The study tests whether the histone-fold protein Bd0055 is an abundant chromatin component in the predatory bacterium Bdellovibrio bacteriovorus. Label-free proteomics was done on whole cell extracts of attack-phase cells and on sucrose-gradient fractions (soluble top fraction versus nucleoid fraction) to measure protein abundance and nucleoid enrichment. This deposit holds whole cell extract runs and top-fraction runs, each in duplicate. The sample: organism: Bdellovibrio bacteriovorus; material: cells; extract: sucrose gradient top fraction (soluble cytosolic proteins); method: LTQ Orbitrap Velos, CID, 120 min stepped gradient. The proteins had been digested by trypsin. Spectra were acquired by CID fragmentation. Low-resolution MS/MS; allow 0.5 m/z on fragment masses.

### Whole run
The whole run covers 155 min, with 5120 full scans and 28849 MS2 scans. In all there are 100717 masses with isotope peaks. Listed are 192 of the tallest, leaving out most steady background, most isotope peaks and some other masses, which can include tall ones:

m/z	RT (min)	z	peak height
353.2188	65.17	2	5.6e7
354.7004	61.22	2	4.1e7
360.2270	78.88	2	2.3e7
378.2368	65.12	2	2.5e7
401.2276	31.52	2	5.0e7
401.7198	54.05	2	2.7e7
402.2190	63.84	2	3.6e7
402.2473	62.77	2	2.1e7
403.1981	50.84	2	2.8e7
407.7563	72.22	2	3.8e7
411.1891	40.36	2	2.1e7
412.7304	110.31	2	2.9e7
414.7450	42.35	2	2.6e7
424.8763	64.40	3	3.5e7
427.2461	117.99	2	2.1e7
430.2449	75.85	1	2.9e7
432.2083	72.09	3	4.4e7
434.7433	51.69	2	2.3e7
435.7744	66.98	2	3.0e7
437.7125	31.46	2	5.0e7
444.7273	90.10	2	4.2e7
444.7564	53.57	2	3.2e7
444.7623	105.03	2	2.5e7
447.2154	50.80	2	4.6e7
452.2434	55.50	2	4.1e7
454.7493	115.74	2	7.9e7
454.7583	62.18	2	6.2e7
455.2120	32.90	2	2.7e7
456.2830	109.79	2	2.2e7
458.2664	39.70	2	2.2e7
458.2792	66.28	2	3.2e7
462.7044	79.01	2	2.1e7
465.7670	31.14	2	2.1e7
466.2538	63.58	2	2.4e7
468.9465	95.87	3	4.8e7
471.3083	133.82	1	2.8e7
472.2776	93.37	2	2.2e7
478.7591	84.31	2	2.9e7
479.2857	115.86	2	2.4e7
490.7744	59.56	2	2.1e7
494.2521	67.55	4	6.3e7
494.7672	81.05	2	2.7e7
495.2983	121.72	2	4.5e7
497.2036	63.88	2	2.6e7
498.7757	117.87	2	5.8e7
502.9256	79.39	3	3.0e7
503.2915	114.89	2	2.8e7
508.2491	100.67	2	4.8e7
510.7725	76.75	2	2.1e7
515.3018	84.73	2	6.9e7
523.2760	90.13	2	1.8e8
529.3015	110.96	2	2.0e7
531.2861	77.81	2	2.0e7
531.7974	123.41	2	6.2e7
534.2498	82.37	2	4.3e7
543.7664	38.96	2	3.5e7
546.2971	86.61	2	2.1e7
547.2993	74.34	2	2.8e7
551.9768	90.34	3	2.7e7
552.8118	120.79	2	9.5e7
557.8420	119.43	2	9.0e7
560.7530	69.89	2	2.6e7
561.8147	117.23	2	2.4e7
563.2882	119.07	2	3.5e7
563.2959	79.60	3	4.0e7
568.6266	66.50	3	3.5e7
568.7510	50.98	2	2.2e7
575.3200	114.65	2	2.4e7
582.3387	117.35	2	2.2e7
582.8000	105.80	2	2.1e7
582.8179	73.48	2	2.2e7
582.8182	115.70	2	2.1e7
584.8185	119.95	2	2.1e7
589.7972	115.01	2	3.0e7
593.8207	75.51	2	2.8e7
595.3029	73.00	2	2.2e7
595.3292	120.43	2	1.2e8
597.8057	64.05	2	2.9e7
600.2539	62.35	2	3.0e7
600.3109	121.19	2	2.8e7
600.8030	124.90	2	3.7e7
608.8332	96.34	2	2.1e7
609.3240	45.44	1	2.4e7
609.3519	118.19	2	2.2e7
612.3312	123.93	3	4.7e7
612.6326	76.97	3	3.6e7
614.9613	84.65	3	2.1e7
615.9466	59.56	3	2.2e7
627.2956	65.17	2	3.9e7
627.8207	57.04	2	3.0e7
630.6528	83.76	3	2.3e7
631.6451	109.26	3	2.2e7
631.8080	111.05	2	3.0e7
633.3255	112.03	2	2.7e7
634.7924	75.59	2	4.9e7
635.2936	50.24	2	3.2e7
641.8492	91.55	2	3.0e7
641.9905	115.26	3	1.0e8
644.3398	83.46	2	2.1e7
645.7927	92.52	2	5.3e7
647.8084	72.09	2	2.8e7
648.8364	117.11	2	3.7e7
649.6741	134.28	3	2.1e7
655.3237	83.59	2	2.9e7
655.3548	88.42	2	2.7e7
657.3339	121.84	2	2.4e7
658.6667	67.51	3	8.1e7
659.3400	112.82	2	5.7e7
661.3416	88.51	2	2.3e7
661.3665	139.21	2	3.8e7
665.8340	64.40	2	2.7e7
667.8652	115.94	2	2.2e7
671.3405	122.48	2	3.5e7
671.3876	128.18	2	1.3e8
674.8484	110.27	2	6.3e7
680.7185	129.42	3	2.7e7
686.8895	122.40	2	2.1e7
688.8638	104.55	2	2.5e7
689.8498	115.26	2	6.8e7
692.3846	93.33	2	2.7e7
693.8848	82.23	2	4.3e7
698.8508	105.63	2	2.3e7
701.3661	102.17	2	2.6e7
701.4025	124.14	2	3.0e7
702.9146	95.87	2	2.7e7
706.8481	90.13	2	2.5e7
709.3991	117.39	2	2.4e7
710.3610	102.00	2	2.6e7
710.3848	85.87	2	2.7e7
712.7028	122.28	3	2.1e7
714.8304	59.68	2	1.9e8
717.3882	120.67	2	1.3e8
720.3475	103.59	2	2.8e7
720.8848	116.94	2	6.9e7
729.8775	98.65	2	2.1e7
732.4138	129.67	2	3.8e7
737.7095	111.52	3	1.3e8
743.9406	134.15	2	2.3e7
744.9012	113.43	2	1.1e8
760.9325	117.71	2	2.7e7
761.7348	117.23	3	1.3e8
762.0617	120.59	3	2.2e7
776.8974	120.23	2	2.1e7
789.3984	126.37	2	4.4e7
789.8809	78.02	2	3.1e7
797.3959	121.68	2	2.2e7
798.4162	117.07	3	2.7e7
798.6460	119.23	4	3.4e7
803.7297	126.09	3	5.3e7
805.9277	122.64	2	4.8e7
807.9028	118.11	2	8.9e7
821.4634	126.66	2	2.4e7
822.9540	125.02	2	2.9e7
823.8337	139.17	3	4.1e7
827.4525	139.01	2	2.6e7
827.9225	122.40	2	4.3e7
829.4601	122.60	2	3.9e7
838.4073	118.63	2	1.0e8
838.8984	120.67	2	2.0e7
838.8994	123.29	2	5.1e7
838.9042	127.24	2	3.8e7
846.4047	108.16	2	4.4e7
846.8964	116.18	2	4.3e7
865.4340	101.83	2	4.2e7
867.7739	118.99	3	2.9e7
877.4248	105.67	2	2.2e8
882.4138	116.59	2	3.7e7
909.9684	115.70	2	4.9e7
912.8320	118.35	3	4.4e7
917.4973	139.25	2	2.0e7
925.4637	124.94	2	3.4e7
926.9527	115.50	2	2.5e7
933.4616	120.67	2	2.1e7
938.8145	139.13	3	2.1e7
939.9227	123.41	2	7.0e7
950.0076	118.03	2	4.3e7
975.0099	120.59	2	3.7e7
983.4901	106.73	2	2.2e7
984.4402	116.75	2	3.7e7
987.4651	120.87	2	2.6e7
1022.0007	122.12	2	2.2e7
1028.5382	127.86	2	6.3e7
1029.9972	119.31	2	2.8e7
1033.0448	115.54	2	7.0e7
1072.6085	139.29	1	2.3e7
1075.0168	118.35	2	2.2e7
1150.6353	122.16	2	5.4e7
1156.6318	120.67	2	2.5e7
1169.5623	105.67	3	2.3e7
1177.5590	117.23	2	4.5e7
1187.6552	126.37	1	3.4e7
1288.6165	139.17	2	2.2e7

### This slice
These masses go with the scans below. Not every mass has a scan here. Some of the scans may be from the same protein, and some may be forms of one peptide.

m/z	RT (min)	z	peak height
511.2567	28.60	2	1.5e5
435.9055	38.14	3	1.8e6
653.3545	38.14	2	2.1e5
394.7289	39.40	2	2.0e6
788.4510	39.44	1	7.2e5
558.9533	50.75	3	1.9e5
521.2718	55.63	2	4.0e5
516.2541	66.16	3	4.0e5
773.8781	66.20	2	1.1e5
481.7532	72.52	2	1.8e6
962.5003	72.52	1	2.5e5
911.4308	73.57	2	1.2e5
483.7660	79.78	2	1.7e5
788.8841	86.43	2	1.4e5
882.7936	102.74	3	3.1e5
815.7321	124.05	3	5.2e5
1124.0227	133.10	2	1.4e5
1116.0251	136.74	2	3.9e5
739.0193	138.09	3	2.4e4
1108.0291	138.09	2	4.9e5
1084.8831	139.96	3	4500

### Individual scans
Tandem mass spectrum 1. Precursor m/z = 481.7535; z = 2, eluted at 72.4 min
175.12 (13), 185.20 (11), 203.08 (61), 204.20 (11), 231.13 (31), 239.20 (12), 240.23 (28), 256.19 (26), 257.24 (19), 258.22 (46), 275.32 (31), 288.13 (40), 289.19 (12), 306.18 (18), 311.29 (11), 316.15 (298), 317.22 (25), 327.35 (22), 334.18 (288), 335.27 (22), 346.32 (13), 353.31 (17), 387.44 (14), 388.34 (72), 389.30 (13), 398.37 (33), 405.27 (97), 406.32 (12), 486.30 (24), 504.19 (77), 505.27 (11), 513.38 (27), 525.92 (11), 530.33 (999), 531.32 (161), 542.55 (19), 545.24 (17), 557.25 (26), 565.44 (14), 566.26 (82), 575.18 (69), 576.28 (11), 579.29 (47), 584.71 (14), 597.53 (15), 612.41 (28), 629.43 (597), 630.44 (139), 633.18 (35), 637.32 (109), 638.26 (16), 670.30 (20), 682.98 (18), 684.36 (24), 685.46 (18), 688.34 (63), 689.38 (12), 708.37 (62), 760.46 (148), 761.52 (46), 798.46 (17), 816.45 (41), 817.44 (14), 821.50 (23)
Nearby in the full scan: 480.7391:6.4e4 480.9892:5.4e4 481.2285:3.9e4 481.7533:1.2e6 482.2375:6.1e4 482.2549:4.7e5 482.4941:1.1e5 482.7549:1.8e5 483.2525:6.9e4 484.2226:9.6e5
Marked peaks:
m/z 203.08: b2
m/z 258.22: y2-NH3
m/z 275.32: y2
m/z 316.15: b3-H2O
m/z 334.18: b3
m/z 388.34: y3
m/z 389.30: y3 13C
m/z 405.27: a4
m/z 486.30: b5-H2O
m/z 504.19: b5
m/z 505.27: b5 13C
m/z 513.38: y5-NH3
m/z 530.33: y5
m/z 531.32: y5 13C
m/z 557.25: b6-H2O
m/z 575.18: b6
m/z 576.28: b6 13C
m/z 612.41: y6-NH3
m/z 629.43: y6
m/z 630.44: y6 13C
m/z 670.30: b7-H2O
m/z 688.34: b7
m/z 689.38: b7 13C
m/z 760.46: y7
m/z 761.52: y7 13C
m/z 816.45: b8
m/z 817.44: b8 13C
Peptide candidates:
* DSMVAALQK | secure

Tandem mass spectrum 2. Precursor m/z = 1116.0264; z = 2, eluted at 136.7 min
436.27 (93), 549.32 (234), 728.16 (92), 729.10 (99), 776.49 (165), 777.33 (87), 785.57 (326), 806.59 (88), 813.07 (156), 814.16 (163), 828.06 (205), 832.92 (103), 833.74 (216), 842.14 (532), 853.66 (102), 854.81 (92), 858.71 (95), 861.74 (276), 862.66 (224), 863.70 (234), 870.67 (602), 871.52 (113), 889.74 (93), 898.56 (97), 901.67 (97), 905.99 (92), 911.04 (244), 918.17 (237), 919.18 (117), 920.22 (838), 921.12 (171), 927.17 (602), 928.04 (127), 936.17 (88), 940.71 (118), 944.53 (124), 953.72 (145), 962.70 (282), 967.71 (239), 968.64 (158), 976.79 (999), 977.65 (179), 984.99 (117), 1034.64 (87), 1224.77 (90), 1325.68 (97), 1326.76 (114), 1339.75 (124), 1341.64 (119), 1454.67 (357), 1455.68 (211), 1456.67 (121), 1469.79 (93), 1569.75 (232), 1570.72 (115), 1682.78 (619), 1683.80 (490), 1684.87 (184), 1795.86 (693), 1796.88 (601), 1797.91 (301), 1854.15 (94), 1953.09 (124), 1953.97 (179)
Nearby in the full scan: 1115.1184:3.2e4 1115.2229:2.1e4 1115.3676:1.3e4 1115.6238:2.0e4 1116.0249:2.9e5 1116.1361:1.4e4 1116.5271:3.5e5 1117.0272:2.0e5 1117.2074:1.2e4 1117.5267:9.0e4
Marked peaks:
m/z 436.27: y4
m/z 549.32: y5
m/z 785.57: b13++
m/z 842.14: b14++
m/z 898.56: b15++
m/z 927.17: b16++
m/z 976.79: b17++
m/z 1325.68: b11
m/z 1454.67: b12
m/z 1455.68: b12 13C
m/z 1469.79: y12
m/z 1569.75: b13
m/z 1570.72: b13 13C
m/z 1682.78: b14
m/z 1683.80: b14 13C
m/z 1795.86: b15
m/z 1796.88: b15 13C
Peptide candidates:
* LDGAEYLM[Oxidation]MREEDILGVFN | uncertain
* LDGAEYLMM[Oxidation]REEDILGVFN | uncertain

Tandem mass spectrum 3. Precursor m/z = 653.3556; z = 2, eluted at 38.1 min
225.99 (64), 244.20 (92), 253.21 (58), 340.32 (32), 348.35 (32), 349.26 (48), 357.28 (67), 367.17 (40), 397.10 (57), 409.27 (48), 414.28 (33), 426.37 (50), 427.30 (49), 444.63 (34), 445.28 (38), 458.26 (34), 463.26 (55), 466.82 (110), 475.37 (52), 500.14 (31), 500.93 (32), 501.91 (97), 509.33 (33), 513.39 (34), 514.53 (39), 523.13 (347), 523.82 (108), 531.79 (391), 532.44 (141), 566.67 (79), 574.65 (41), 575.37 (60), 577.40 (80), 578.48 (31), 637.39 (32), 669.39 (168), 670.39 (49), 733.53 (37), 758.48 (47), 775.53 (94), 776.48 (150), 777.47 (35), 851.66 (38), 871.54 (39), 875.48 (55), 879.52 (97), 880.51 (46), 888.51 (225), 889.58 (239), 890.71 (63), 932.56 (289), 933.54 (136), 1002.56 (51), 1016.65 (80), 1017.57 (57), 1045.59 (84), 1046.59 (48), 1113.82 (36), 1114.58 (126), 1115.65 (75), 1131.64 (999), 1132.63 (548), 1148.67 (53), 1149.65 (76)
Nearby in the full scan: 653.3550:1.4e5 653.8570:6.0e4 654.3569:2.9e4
Marked peaks:
m/z 244.20: b2
m/z 340.32: b3-NH3
m/z 357.28: b3
m/z 409.27: y3-H2O
m/z 414.28: b4
m/z 427.30: y3
m/z 475.37: y8++
m/z 513.39: b5
m/z 523.13: y9-H2O++
m/z 531.79: y9++
m/z 637.39: y5
m/z 669.39: b6
m/z 670.39: b6 13C
m/z 775.53: y6-H2O
m/z 776.48: y6-NH3
m/z 777.47: y6-NH3 13C
m/z 875.48: y7-NH3
m/z 879.52: b8
m/z 880.51: b8 13C
m/z 932.56: y8-NH3
m/z 933.54: y8-NH3 13C
m/z 1016.65: b9
m/z 1017.57: b9 13C
m/z 1045.59: y9-NH3
m/z 1046.59: y9-NH3 13C
m/z 1114.58: b10-NH3
m/z 1115.65: b10-NH3 13C
m/z 1131.64: b10
m/z 1132.63: b10 13C
Peptide candidates:
* NEIGVRPLHDR | secure

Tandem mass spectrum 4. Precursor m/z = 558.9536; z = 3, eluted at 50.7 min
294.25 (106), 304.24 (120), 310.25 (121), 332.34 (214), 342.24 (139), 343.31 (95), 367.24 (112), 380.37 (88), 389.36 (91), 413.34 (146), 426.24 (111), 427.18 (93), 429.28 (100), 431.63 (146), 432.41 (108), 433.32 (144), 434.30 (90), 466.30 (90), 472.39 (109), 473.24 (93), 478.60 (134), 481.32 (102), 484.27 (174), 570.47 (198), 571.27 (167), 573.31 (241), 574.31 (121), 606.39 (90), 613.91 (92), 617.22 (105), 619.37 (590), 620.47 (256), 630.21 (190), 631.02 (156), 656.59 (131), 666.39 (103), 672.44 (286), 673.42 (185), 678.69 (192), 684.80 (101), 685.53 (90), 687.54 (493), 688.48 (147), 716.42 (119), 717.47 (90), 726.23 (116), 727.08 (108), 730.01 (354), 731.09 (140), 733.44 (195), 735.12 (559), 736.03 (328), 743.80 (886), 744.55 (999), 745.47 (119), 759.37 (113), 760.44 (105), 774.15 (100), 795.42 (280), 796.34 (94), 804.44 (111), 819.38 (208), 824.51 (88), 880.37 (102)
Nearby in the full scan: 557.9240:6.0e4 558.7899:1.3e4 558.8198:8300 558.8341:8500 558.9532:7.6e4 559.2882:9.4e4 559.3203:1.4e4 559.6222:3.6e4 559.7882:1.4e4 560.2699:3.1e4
Marked peaks:
m/z 332.34: y3
m/z 367.24: y7++
m/z 619.37: y6
m/z 620.47: y6 13C
m/z 666.39: b6
m/z 672.44: b12++
m/z 687.54: y12++
m/z 733.44: y7
m/z 735.12: y13-H2O++
m/z 743.80: y13++
m/z 795.42: b7
m/z 796.34: b7 13C
m/z 880.37: y8
Peptide candidates:
* STLNHIEFNTADGKK | secure

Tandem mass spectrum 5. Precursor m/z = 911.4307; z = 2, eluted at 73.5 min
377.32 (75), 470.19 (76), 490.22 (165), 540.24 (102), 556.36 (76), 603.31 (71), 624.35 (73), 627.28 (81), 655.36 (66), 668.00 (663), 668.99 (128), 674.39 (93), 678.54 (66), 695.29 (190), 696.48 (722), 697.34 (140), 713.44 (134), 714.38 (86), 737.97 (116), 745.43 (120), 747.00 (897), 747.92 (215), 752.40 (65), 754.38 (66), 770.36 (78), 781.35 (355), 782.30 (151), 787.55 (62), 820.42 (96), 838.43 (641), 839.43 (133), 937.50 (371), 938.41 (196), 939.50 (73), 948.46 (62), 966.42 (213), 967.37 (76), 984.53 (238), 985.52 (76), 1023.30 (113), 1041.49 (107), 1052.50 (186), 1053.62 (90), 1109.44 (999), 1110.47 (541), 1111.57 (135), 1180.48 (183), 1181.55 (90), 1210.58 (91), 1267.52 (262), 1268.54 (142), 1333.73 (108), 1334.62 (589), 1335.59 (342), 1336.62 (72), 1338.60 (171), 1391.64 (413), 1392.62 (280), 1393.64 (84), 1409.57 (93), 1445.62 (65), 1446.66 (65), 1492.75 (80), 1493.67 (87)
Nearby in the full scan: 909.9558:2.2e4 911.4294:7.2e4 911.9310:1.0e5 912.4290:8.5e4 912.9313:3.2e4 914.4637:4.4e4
Marked peaks:
m/z 377.32: y3
m/z 470.19: b5-H2O
m/z 540.24: y4
m/z 624.35: b7-H2O
m/z 627.28: y5
m/z 668.00: y14++
m/z 695.29: b8-H2O
m/z 696.48: y15++
m/z 713.44: b8
m/z 737.97: y16-H2O++
m/z 747.00: y16++
m/z 752.40: b9-H2O
m/z 770.36: b9
m/z 781.35: y7
m/z 782.30: y7 13C
m/z 787.55: y17-H2O++
m/z 820.42: y8-H2O
m/z 838.43: y8
m/z 839.43: y8 13C
m/z 937.50: y9
m/z 938.41: y9 13C
m/z 966.42: b11-H2O
m/z 967.37: b11-H2O 13C
m/z 984.53: b11
m/z 985.52: b11 13C
m/z 1041.49: b12
m/z 1052.50: y10
m/z 1053.62: y10 13C
m/z 1109.44: y11
m/z 1110.47: y11 13C
m/z 1180.48: y12
m/z 1181.55: y12 13C
m/z 1334.62: y14
m/z 1335.59: y14 13C
m/z 1391.64: y15
m/z 1392.62: y15 13C
m/z 1445.62: b16
m/z 1446.66: b16 13C
m/z 1492.75: y16
m/z 1493.67: y16 13C
Peptide candidates:
* TEVTGPGAGDVGPGSYTEK | secure

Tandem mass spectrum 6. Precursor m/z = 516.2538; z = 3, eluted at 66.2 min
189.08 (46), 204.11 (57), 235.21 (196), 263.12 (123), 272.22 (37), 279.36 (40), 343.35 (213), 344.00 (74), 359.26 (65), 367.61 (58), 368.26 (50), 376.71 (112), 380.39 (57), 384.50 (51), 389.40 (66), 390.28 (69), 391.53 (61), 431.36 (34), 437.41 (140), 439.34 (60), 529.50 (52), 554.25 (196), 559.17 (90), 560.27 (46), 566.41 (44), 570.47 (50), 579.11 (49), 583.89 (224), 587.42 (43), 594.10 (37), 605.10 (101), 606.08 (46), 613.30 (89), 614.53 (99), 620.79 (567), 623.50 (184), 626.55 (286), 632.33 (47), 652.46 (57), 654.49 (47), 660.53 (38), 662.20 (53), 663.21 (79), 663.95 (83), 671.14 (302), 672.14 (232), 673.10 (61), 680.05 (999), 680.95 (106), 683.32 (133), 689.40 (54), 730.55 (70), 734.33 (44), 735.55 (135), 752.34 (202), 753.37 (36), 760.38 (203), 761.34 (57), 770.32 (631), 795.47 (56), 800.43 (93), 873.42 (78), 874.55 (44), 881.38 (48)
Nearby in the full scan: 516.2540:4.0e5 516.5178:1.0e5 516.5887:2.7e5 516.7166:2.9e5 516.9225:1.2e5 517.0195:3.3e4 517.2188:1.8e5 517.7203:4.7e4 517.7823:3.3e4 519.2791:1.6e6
Relative to scan 4, the neutral mass is about 128.10 Da lighter. The peaks in common include that scan's b7. Moved by the same mass, divided by the ion's charge: scan 4's y3 to 204.11 (y2 here), y7 to 605.10 (y6 here), y8 to 752.34 (y7 here), y12++ to 623.50 (y11++ here), y13++ to 680.05 (y12++ here).
Marked peaks:
m/z 189.08: b2
m/z 204.11: y2
m/z 376.71: y7++
m/z 390.28: y4
m/z 566.41: y10++
m/z 605.10: y6
m/z 606.08: y6 13C
m/z 614.53: y11-H2O++ or b11++
m/z 623.50: y11++
m/z 680.05: y12++
m/z 730.55: y13++
m/z 752.34: y7
m/z 753.37: y7 13C
m/z 795.47: b7
m/z 881.38: y8
Peptide candidates:
* STLNHIEFNTADGK | secure

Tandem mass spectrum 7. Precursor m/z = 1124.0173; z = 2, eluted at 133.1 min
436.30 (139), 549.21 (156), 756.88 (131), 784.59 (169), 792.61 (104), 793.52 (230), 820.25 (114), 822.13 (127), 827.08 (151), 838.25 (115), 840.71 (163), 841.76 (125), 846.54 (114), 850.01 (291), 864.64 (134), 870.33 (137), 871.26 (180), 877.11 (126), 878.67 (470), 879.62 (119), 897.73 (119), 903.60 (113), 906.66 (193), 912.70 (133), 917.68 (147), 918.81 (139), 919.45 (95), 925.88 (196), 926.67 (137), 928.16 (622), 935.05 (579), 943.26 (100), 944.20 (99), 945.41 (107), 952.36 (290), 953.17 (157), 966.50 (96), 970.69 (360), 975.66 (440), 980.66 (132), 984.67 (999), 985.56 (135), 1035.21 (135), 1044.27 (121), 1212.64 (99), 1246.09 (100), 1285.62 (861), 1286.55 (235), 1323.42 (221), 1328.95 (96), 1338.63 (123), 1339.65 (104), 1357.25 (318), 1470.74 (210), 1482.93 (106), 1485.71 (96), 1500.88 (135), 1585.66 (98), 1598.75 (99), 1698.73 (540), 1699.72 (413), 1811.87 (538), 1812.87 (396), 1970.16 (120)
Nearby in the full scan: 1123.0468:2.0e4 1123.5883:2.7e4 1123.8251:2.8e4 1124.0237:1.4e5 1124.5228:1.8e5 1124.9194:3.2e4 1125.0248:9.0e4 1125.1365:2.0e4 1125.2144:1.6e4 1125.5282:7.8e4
Marked peaks:
m/z 436.30: y4
m/z 549.21: y5
m/z 793.52: b13++
m/z 850.01: b14++
m/z 906.66: y8 or b15++
m/z 935.05: b16++
m/z 984.67: b17++
m/z 1212.64: b10
m/z 1338.63: y11
m/z 1339.65: y11 13C
m/z 1470.74: b12
m/z 1485.71: y12
m/z 1585.66: b13
m/z 1598.75: y13
m/z 1698.73: b14
m/z 1699.72: b14 13C
m/z 1811.87: b15
m/z 1812.87: b15 13C
Peptide candidates:
* LDGAEYLM[Oxidation]M[Oxidation]REEDILGVFN | secure

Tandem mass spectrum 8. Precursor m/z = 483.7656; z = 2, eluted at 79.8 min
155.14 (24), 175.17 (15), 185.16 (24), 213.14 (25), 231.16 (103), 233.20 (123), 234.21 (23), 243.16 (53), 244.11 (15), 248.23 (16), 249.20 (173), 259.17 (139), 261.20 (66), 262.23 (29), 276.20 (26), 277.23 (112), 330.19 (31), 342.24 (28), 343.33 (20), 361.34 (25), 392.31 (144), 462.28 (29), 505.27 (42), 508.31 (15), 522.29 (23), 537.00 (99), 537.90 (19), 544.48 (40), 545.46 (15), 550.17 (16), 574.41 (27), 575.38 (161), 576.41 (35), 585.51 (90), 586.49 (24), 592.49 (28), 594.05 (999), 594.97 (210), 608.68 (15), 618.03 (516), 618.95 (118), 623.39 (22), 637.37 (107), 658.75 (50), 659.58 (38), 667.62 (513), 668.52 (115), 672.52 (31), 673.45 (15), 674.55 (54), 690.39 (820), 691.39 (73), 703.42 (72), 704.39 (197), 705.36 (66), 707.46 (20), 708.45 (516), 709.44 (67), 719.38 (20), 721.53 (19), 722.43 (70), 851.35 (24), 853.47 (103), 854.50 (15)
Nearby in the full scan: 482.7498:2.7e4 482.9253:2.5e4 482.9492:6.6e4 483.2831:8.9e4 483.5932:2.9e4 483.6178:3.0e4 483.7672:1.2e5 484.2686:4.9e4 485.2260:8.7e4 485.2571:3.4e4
Marked peaks:
m/z 175.17: y1
m/z 249.20: a2
m/z 259.17: b2-H2O or y2-NH3
m/z 276.20: y2
m/z 277.23: b2
m/z 392.31: b3
m/z 462.28: y4
m/z 505.27: b4
m/z 574.41: b5-H2O
m/z 575.38: y5
m/z 576.41: y5 13C
m/z 690.39: y6
m/z 691.39: b6
m/z 853.47: y7
m/z 854.50: y7 13C
Peptide candidates:
* IYDLSVTR | secure

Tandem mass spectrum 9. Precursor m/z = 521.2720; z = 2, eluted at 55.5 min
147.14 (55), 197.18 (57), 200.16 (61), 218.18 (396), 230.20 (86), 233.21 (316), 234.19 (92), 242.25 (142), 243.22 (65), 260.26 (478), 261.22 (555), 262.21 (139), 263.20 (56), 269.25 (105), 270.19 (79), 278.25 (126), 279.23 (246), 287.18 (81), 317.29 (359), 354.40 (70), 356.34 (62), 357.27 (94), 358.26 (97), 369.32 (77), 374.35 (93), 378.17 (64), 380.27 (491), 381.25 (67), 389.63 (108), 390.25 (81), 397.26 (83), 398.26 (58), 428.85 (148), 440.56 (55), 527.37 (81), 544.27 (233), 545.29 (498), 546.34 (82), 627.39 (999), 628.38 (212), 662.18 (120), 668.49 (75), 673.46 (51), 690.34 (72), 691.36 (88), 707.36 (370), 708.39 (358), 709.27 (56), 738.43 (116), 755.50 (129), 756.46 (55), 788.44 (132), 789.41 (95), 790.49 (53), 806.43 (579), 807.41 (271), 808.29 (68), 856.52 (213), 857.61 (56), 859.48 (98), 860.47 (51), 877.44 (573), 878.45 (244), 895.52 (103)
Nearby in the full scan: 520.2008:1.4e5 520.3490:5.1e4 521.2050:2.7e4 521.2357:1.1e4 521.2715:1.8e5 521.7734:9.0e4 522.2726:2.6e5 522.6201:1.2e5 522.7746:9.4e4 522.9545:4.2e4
Marked peaks:
m/z 147.14: y1
m/z 200.16: y2-H2O
m/z 218.18: y2
m/z 269.25: b3-H2O
m/z 287.18: b3
m/z 317.29: y3
m/z 378.17: y6++
m/z 397.26: b4-H2O
m/z 428.85: y7++
m/z 544.27: b5-H2O
m/z 545.29: b5-NH3
m/z 546.34: b5-NH3 13C
m/z 627.39: y5
m/z 628.38: y5 13C
m/z 707.36: b6-H2O
m/z 738.43: y6-NH3
m/z 755.50: y6
m/z 756.46: y6 13C
m/z 806.43: b7-H2O
m/z 856.52: y7
m/z 857.61: y7 13C
m/z 877.44: b8-H2O
m/z 895.52: b8
Peptide candidates:
* QGTQFYVAK | secure

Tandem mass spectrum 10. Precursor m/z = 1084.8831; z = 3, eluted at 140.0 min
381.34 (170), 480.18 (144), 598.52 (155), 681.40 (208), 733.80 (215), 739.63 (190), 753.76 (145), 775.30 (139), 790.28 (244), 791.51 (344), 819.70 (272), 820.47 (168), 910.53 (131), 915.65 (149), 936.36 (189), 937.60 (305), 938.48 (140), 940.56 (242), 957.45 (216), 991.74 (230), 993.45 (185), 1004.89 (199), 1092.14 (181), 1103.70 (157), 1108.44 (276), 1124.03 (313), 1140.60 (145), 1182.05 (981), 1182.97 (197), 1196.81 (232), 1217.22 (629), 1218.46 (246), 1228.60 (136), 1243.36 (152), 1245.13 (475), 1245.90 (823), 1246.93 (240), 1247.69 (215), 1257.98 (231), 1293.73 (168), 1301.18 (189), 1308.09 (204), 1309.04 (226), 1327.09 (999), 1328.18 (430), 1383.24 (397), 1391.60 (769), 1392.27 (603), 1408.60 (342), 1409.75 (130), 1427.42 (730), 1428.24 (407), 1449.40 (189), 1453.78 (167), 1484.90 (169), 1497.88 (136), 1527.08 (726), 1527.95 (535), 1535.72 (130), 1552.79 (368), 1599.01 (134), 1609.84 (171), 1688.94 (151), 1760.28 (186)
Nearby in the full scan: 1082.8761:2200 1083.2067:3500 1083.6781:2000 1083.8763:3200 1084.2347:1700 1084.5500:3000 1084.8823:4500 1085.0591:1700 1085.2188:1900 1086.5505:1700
Marked peaks: -
Peptide candidates: no reliable match

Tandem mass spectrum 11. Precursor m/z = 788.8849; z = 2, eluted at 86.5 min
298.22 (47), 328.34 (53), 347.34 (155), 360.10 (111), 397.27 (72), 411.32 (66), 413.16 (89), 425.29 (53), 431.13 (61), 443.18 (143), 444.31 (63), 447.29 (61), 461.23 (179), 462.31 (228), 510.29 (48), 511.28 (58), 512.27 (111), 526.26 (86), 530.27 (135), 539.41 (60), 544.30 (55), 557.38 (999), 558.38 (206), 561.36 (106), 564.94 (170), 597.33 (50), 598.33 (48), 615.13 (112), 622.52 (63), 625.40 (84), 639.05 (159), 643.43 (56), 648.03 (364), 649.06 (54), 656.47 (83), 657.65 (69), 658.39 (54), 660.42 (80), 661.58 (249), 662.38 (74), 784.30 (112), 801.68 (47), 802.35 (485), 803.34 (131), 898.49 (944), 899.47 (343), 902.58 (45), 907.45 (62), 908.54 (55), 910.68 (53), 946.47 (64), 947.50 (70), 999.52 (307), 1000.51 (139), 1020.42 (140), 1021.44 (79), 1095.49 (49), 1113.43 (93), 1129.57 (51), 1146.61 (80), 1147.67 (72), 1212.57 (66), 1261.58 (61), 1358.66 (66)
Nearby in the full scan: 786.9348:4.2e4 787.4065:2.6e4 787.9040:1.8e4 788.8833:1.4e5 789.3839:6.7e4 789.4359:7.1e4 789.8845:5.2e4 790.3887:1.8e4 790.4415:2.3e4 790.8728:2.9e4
Marked peaks:
m/z 298.22: b3-H2O
m/z 413.16: b4-H2O
m/z 431.13: b4
m/z 443.18: y4-NH3
m/z 539.41: y5-H2O
m/z 557.38: y5
m/z 558.38: y5 13C
m/z 564.94: y10-H2O++
m/z 784.30: y7-NH3
m/z 898.49: y8
m/z 899.47: y8 13C
m/z 999.52: y9
m/z 1000.51: y9 13C
m/z 1020.42: b9
m/z 1021.44: b9 13C
m/z 1129.57: y10-NH3
m/z 1146.61: y10
m/z 1147.67: y10 13C
m/z 1261.58: y11
m/z 1358.66: y12
Peptide candidates:
* FAPDM[Oxidation]TPEDPTIVK | secure

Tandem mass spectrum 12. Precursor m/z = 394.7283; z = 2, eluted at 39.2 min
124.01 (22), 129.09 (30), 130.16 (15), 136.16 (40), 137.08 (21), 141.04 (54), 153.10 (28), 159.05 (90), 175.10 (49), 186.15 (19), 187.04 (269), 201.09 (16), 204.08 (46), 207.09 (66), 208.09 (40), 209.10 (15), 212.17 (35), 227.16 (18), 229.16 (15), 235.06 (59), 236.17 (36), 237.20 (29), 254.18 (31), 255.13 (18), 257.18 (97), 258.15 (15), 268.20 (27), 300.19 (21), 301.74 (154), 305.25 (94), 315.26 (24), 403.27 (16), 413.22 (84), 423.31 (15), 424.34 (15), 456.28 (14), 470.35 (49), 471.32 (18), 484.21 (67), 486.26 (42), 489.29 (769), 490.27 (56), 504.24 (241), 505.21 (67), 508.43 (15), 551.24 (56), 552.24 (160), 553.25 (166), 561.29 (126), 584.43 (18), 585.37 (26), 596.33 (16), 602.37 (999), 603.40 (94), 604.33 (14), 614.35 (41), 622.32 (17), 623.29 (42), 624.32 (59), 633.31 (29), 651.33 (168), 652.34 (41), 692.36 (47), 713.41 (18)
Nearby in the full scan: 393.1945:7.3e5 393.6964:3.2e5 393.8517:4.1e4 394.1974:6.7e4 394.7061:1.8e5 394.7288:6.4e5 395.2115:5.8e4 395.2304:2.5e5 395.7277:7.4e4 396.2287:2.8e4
Marked peaks:
m/z 129.09: y1-H2O
m/z 159.05: a2
m/z 187.04: b2
m/z 204.08: y2
m/z 300.19: b3
m/z 301.74: y6++
m/z 305.25: y3
m/z 413.22: b4
m/z 484.21: b5
m/z 489.29: y5
m/z 490.27: y5 13C
m/z 602.37: y6
m/z 603.40: y6 13C
m/z 614.35: a7
m/z 624.32: b7-H2O
Peptide candidates:
* GEIIATGK | probable

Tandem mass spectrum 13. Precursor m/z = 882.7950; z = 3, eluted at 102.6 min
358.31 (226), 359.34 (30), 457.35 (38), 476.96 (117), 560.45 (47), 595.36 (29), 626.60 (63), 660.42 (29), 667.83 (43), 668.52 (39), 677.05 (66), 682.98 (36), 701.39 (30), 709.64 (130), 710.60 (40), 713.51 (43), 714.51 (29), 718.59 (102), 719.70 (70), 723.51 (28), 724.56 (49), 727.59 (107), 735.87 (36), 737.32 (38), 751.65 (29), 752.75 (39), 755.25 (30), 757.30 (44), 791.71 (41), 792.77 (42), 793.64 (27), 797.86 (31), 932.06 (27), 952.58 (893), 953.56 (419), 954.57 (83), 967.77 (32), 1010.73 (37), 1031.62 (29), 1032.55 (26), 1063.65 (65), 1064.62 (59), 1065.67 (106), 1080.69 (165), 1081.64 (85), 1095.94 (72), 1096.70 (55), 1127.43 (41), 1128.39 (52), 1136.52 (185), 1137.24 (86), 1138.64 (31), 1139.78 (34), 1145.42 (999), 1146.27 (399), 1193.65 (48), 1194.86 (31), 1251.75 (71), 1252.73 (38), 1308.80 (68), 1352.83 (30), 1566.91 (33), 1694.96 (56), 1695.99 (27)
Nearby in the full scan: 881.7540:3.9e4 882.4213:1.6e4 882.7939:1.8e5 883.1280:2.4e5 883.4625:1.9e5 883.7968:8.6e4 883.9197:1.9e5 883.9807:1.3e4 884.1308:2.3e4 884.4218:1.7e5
Marked peaks:
m/z 358.31: y4
m/z 359.34: y4 13C
m/z 457.35: y5
m/z 476.96: y10++
m/z 626.60: b11++
m/z 677.05: b12++
m/z 701.39: b7-H2O
m/z 713.51: y7
m/z 718.59: b13-H2O++
m/z 727.59: b13++
m/z 755.25: y15++
m/z 932.06: b17++
m/z 952.58: y10
m/z 953.56: y10 13C
m/z 967.77: b18++
m/z 1031.62: b19++
m/z 1063.65: y11-NH3
m/z 1080.69: y11
m/z 1081.64: y11 13C
m/z 1136.52: b21-H2O++ or b21-NH3++
m/z 1138.64: b10
m/z 1145.42: b21++
m/z 1251.75: b11
m/z 1252.73: b11 13C
m/z 1352.83: b12
m/z 1566.91: b14
m/z 1694.96: b15
m/z 1695.99: b15 13C
Peptide candidates:
* GEGQHPLYQQLTTLQPAAQQVPGGK | secure

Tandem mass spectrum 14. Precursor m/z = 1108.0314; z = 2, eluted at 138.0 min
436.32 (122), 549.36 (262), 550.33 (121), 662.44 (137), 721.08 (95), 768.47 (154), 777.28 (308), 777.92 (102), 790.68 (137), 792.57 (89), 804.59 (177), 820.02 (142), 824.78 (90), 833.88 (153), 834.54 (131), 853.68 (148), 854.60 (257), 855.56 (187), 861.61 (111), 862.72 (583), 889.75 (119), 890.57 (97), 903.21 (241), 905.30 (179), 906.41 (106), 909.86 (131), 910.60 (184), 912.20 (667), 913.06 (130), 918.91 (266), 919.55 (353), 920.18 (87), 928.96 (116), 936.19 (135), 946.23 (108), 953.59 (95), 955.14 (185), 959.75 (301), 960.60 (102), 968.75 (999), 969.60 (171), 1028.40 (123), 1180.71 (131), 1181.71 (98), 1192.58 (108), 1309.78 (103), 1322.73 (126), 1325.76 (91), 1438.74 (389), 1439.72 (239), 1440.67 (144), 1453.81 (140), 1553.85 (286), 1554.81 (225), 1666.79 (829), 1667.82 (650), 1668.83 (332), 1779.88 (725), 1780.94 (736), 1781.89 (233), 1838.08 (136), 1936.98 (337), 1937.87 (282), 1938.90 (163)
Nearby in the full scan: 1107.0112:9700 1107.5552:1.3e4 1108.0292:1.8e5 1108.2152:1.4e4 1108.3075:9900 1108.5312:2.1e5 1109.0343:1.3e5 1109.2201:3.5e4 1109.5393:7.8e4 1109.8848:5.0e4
Compared with scan 7, the neutral mass is about 31.97 Da lighter. Recurring here: scan 7's y4 and y5. Shifted by that mass, divided by the ion's charge: that scan's b10 to 1180.71, b12 to 1438.74, b13 to 1553.85, b14 to 1666.79, b14++ to 833.88.
Marked peaks:
m/z 436.32: y4
m/z 549.36: y5
m/z 550.33: y5 13C
m/z 662.44: y6
m/z 777.28: y7 or b13++
m/z 833.88: b14++
m/z 968.75: b17++
m/z 1180.71: b10
m/z 1181.71: b10 13C
m/z 1309.78: b11
m/z 1322.73: y11
m/z 1438.74: b12
m/z 1439.72: b12 13C
m/z 1453.81: y12
m/z 1553.85: b13
m/z 1554.81: b13 13C
m/z 1666.79: b14
m/z 1667.82: b14 13C
m/z 1779.88: b15
m/z 1780.94: b15 13C
Peptide candidates:
* LDGAEYLMMREEDILGVFN | secure

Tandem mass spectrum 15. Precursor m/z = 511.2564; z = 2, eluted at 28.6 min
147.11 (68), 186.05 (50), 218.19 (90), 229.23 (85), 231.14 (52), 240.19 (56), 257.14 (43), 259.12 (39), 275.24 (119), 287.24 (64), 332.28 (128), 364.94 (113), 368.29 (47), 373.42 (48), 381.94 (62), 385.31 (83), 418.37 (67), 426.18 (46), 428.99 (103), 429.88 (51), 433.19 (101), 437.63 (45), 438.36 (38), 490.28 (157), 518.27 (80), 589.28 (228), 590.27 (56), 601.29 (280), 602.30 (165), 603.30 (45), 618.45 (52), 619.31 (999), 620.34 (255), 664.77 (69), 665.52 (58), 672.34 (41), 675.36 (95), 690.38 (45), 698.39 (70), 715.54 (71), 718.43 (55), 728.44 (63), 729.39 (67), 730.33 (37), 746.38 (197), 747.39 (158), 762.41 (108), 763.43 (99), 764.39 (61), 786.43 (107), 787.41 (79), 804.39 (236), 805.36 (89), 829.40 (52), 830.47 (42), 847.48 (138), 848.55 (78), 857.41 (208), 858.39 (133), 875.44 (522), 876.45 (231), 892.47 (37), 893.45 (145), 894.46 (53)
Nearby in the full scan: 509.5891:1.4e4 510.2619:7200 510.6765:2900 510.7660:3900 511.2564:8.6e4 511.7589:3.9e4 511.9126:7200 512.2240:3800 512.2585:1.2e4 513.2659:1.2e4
Marked peaks:
m/z 147.11: y1
m/z 218.19: y2
m/z 257.14: y3-H2O
m/z 259.12: b2-H2O
m/z 275.24: y3
m/z 332.28: y4
m/z 433.19: b3
m/z 518.27: y6
m/z 589.28: y7
m/z 590.27: y7 13C
m/z 601.29: b5-H2O
m/z 619.31: b5
m/z 620.34: b5 13C
m/z 672.34: b6-H2O
m/z 690.38: b6
m/z 728.44: y8-NH3
m/z 729.39: b7-H2O
m/z 747.39: b7
m/z 786.43: b8-H2O
m/z 804.39: b8
m/z 805.36: b8 13C
m/z 847.48: a9
m/z 857.41: b9-H2O
m/z 875.44: b9
m/z 876.45: b9 13C
m/z 892.47: y9
Peptide candidates:
* EFRADAGGAK | secure

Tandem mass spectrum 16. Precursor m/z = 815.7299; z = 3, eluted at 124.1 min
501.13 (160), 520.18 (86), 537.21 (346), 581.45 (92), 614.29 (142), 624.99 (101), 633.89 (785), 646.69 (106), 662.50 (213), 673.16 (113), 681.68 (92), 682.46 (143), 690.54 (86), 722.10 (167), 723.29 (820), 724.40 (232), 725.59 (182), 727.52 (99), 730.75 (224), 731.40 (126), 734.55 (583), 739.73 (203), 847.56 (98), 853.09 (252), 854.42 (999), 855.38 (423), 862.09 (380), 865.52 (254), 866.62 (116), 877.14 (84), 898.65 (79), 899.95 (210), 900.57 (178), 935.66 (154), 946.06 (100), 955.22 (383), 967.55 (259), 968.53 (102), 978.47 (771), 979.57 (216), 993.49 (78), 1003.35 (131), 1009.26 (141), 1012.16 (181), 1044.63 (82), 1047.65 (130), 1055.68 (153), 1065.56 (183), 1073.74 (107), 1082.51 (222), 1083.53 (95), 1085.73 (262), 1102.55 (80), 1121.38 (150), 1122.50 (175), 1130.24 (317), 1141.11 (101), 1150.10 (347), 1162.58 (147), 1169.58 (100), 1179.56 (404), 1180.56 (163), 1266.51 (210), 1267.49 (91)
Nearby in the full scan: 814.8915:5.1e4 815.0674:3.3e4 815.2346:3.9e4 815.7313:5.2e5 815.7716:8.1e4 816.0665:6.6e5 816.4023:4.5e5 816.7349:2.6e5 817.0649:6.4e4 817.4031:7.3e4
Marked peaks:
m/z 520.18: y4-NH3
m/z 537.21: y4
m/z 581.45: b12-H2O++
m/z 633.89: y10++
m/z 662.50: y11++
m/z 723.29: y5
m/z 724.40: y5 13C
m/z 734.55: y13++
m/z 847.56: y15++
m/z 853.09: b17-H2O++
m/z 854.42: y6
m/z 855.38: y6 13C
m/z 862.09: b17++
m/z 865.52: b8
m/z 866.62: b8 13C
m/z 946.06: b18-H2O++
m/z 955.22: b18++
m/z 967.55: y7
m/z 968.53: y7 13C
m/z 978.47: b9
m/z 979.57: b9 13C
m/z 1009.26: y18++
m/z 1012.16: b19++
m/z 1065.56: b10
m/z 1073.74: y19++
m/z 1082.51: y8
m/z 1083.53: y8 13C
m/z 1085.73: b20++
m/z 1122.50: b11
m/z 1130.24: y20++
m/z 1150.10: b21++
m/z 1169.58: y9
m/z 1179.56: b12 or y21++
m/z 1266.51: y10
m/z 1267.49: y10 13C
Peptide candidates:
* SVLEEHGLLSGGPSDIMWNFEK | secure

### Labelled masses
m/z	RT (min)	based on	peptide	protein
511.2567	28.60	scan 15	EFRADAGGAK	htpX
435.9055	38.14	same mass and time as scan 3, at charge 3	NEIGVRPLHDR	groES
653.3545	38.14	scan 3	NEIGVRPLHDR	groES
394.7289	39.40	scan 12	GEIIATGK	groES
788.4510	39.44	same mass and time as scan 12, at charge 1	GEIIATGK	groES
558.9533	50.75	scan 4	STLNHIEFNTADGKK	btuE
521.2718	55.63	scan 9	QGTQFYVAK	TPR-domain containing protein (Q6MRG0)
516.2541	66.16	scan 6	STLNHIEFNTADGK	btuE
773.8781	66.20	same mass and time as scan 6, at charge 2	STLNHIEFNTADGK	btuE
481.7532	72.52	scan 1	DSMVAALQK	htpX
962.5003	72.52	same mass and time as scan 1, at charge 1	DSMVAALQK	htpX
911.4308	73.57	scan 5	TEVTGPGAGDVGPGSYTEK	ABC-type organic solvent transporter, solute-binding periplasmic protein (Q6MIN3)
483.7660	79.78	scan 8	IYDLSVTR	TPR-domain containing protein (Q6MRG0)
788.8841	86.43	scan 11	FAPDM[Oxidation]TPEDPTIVK	btuE
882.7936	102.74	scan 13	GEGQHPLYQQLTTLQPAAQQVPGGK	btuE
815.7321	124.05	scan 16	SVLEEHGLLSGGPSDIMWNFEK	btuE
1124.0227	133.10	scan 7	LDGAEYLM[Oxidation]M[Oxidation]REEDILGVFN	groES
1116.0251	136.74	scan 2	LDGAEYLM[Oxidation]MREEDILGVFN (site uncertain)	groES
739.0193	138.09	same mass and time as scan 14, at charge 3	LDGAEYLMMREEDILGVFN	groES
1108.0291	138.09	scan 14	LDGAEYLMMREEDILGVFN	groES
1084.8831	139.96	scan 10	no label	-

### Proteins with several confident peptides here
- Scans 1 and 15: 2 peptides of Protease HtpX homolog (htpX, Q6MNG9). These scans cover residues 225-234 and 239-247 of its 298 residues.
- Scans 2, 3, 7, 12 and 14: 3 peptides of Co-chaperonin GroES (groES, Q6MRI2). These scans cover residues 4-14, 43-50 and 82-100 of its 100 residues.
- Scans 4, 6, 11, 13 and 16: 5 peptides of Glutathione peroxidase (btuE, Q6MQX6). These scans cover residues 2-16, 100-124, 127-148 and 161-174 of its 182 residues.
- Scans 8 and 9: 2 peptides of TPR-domain containing protein (Bd0126, Q6MRG0). These scans cover residues 36-44 and 196-203 of its 264 residues.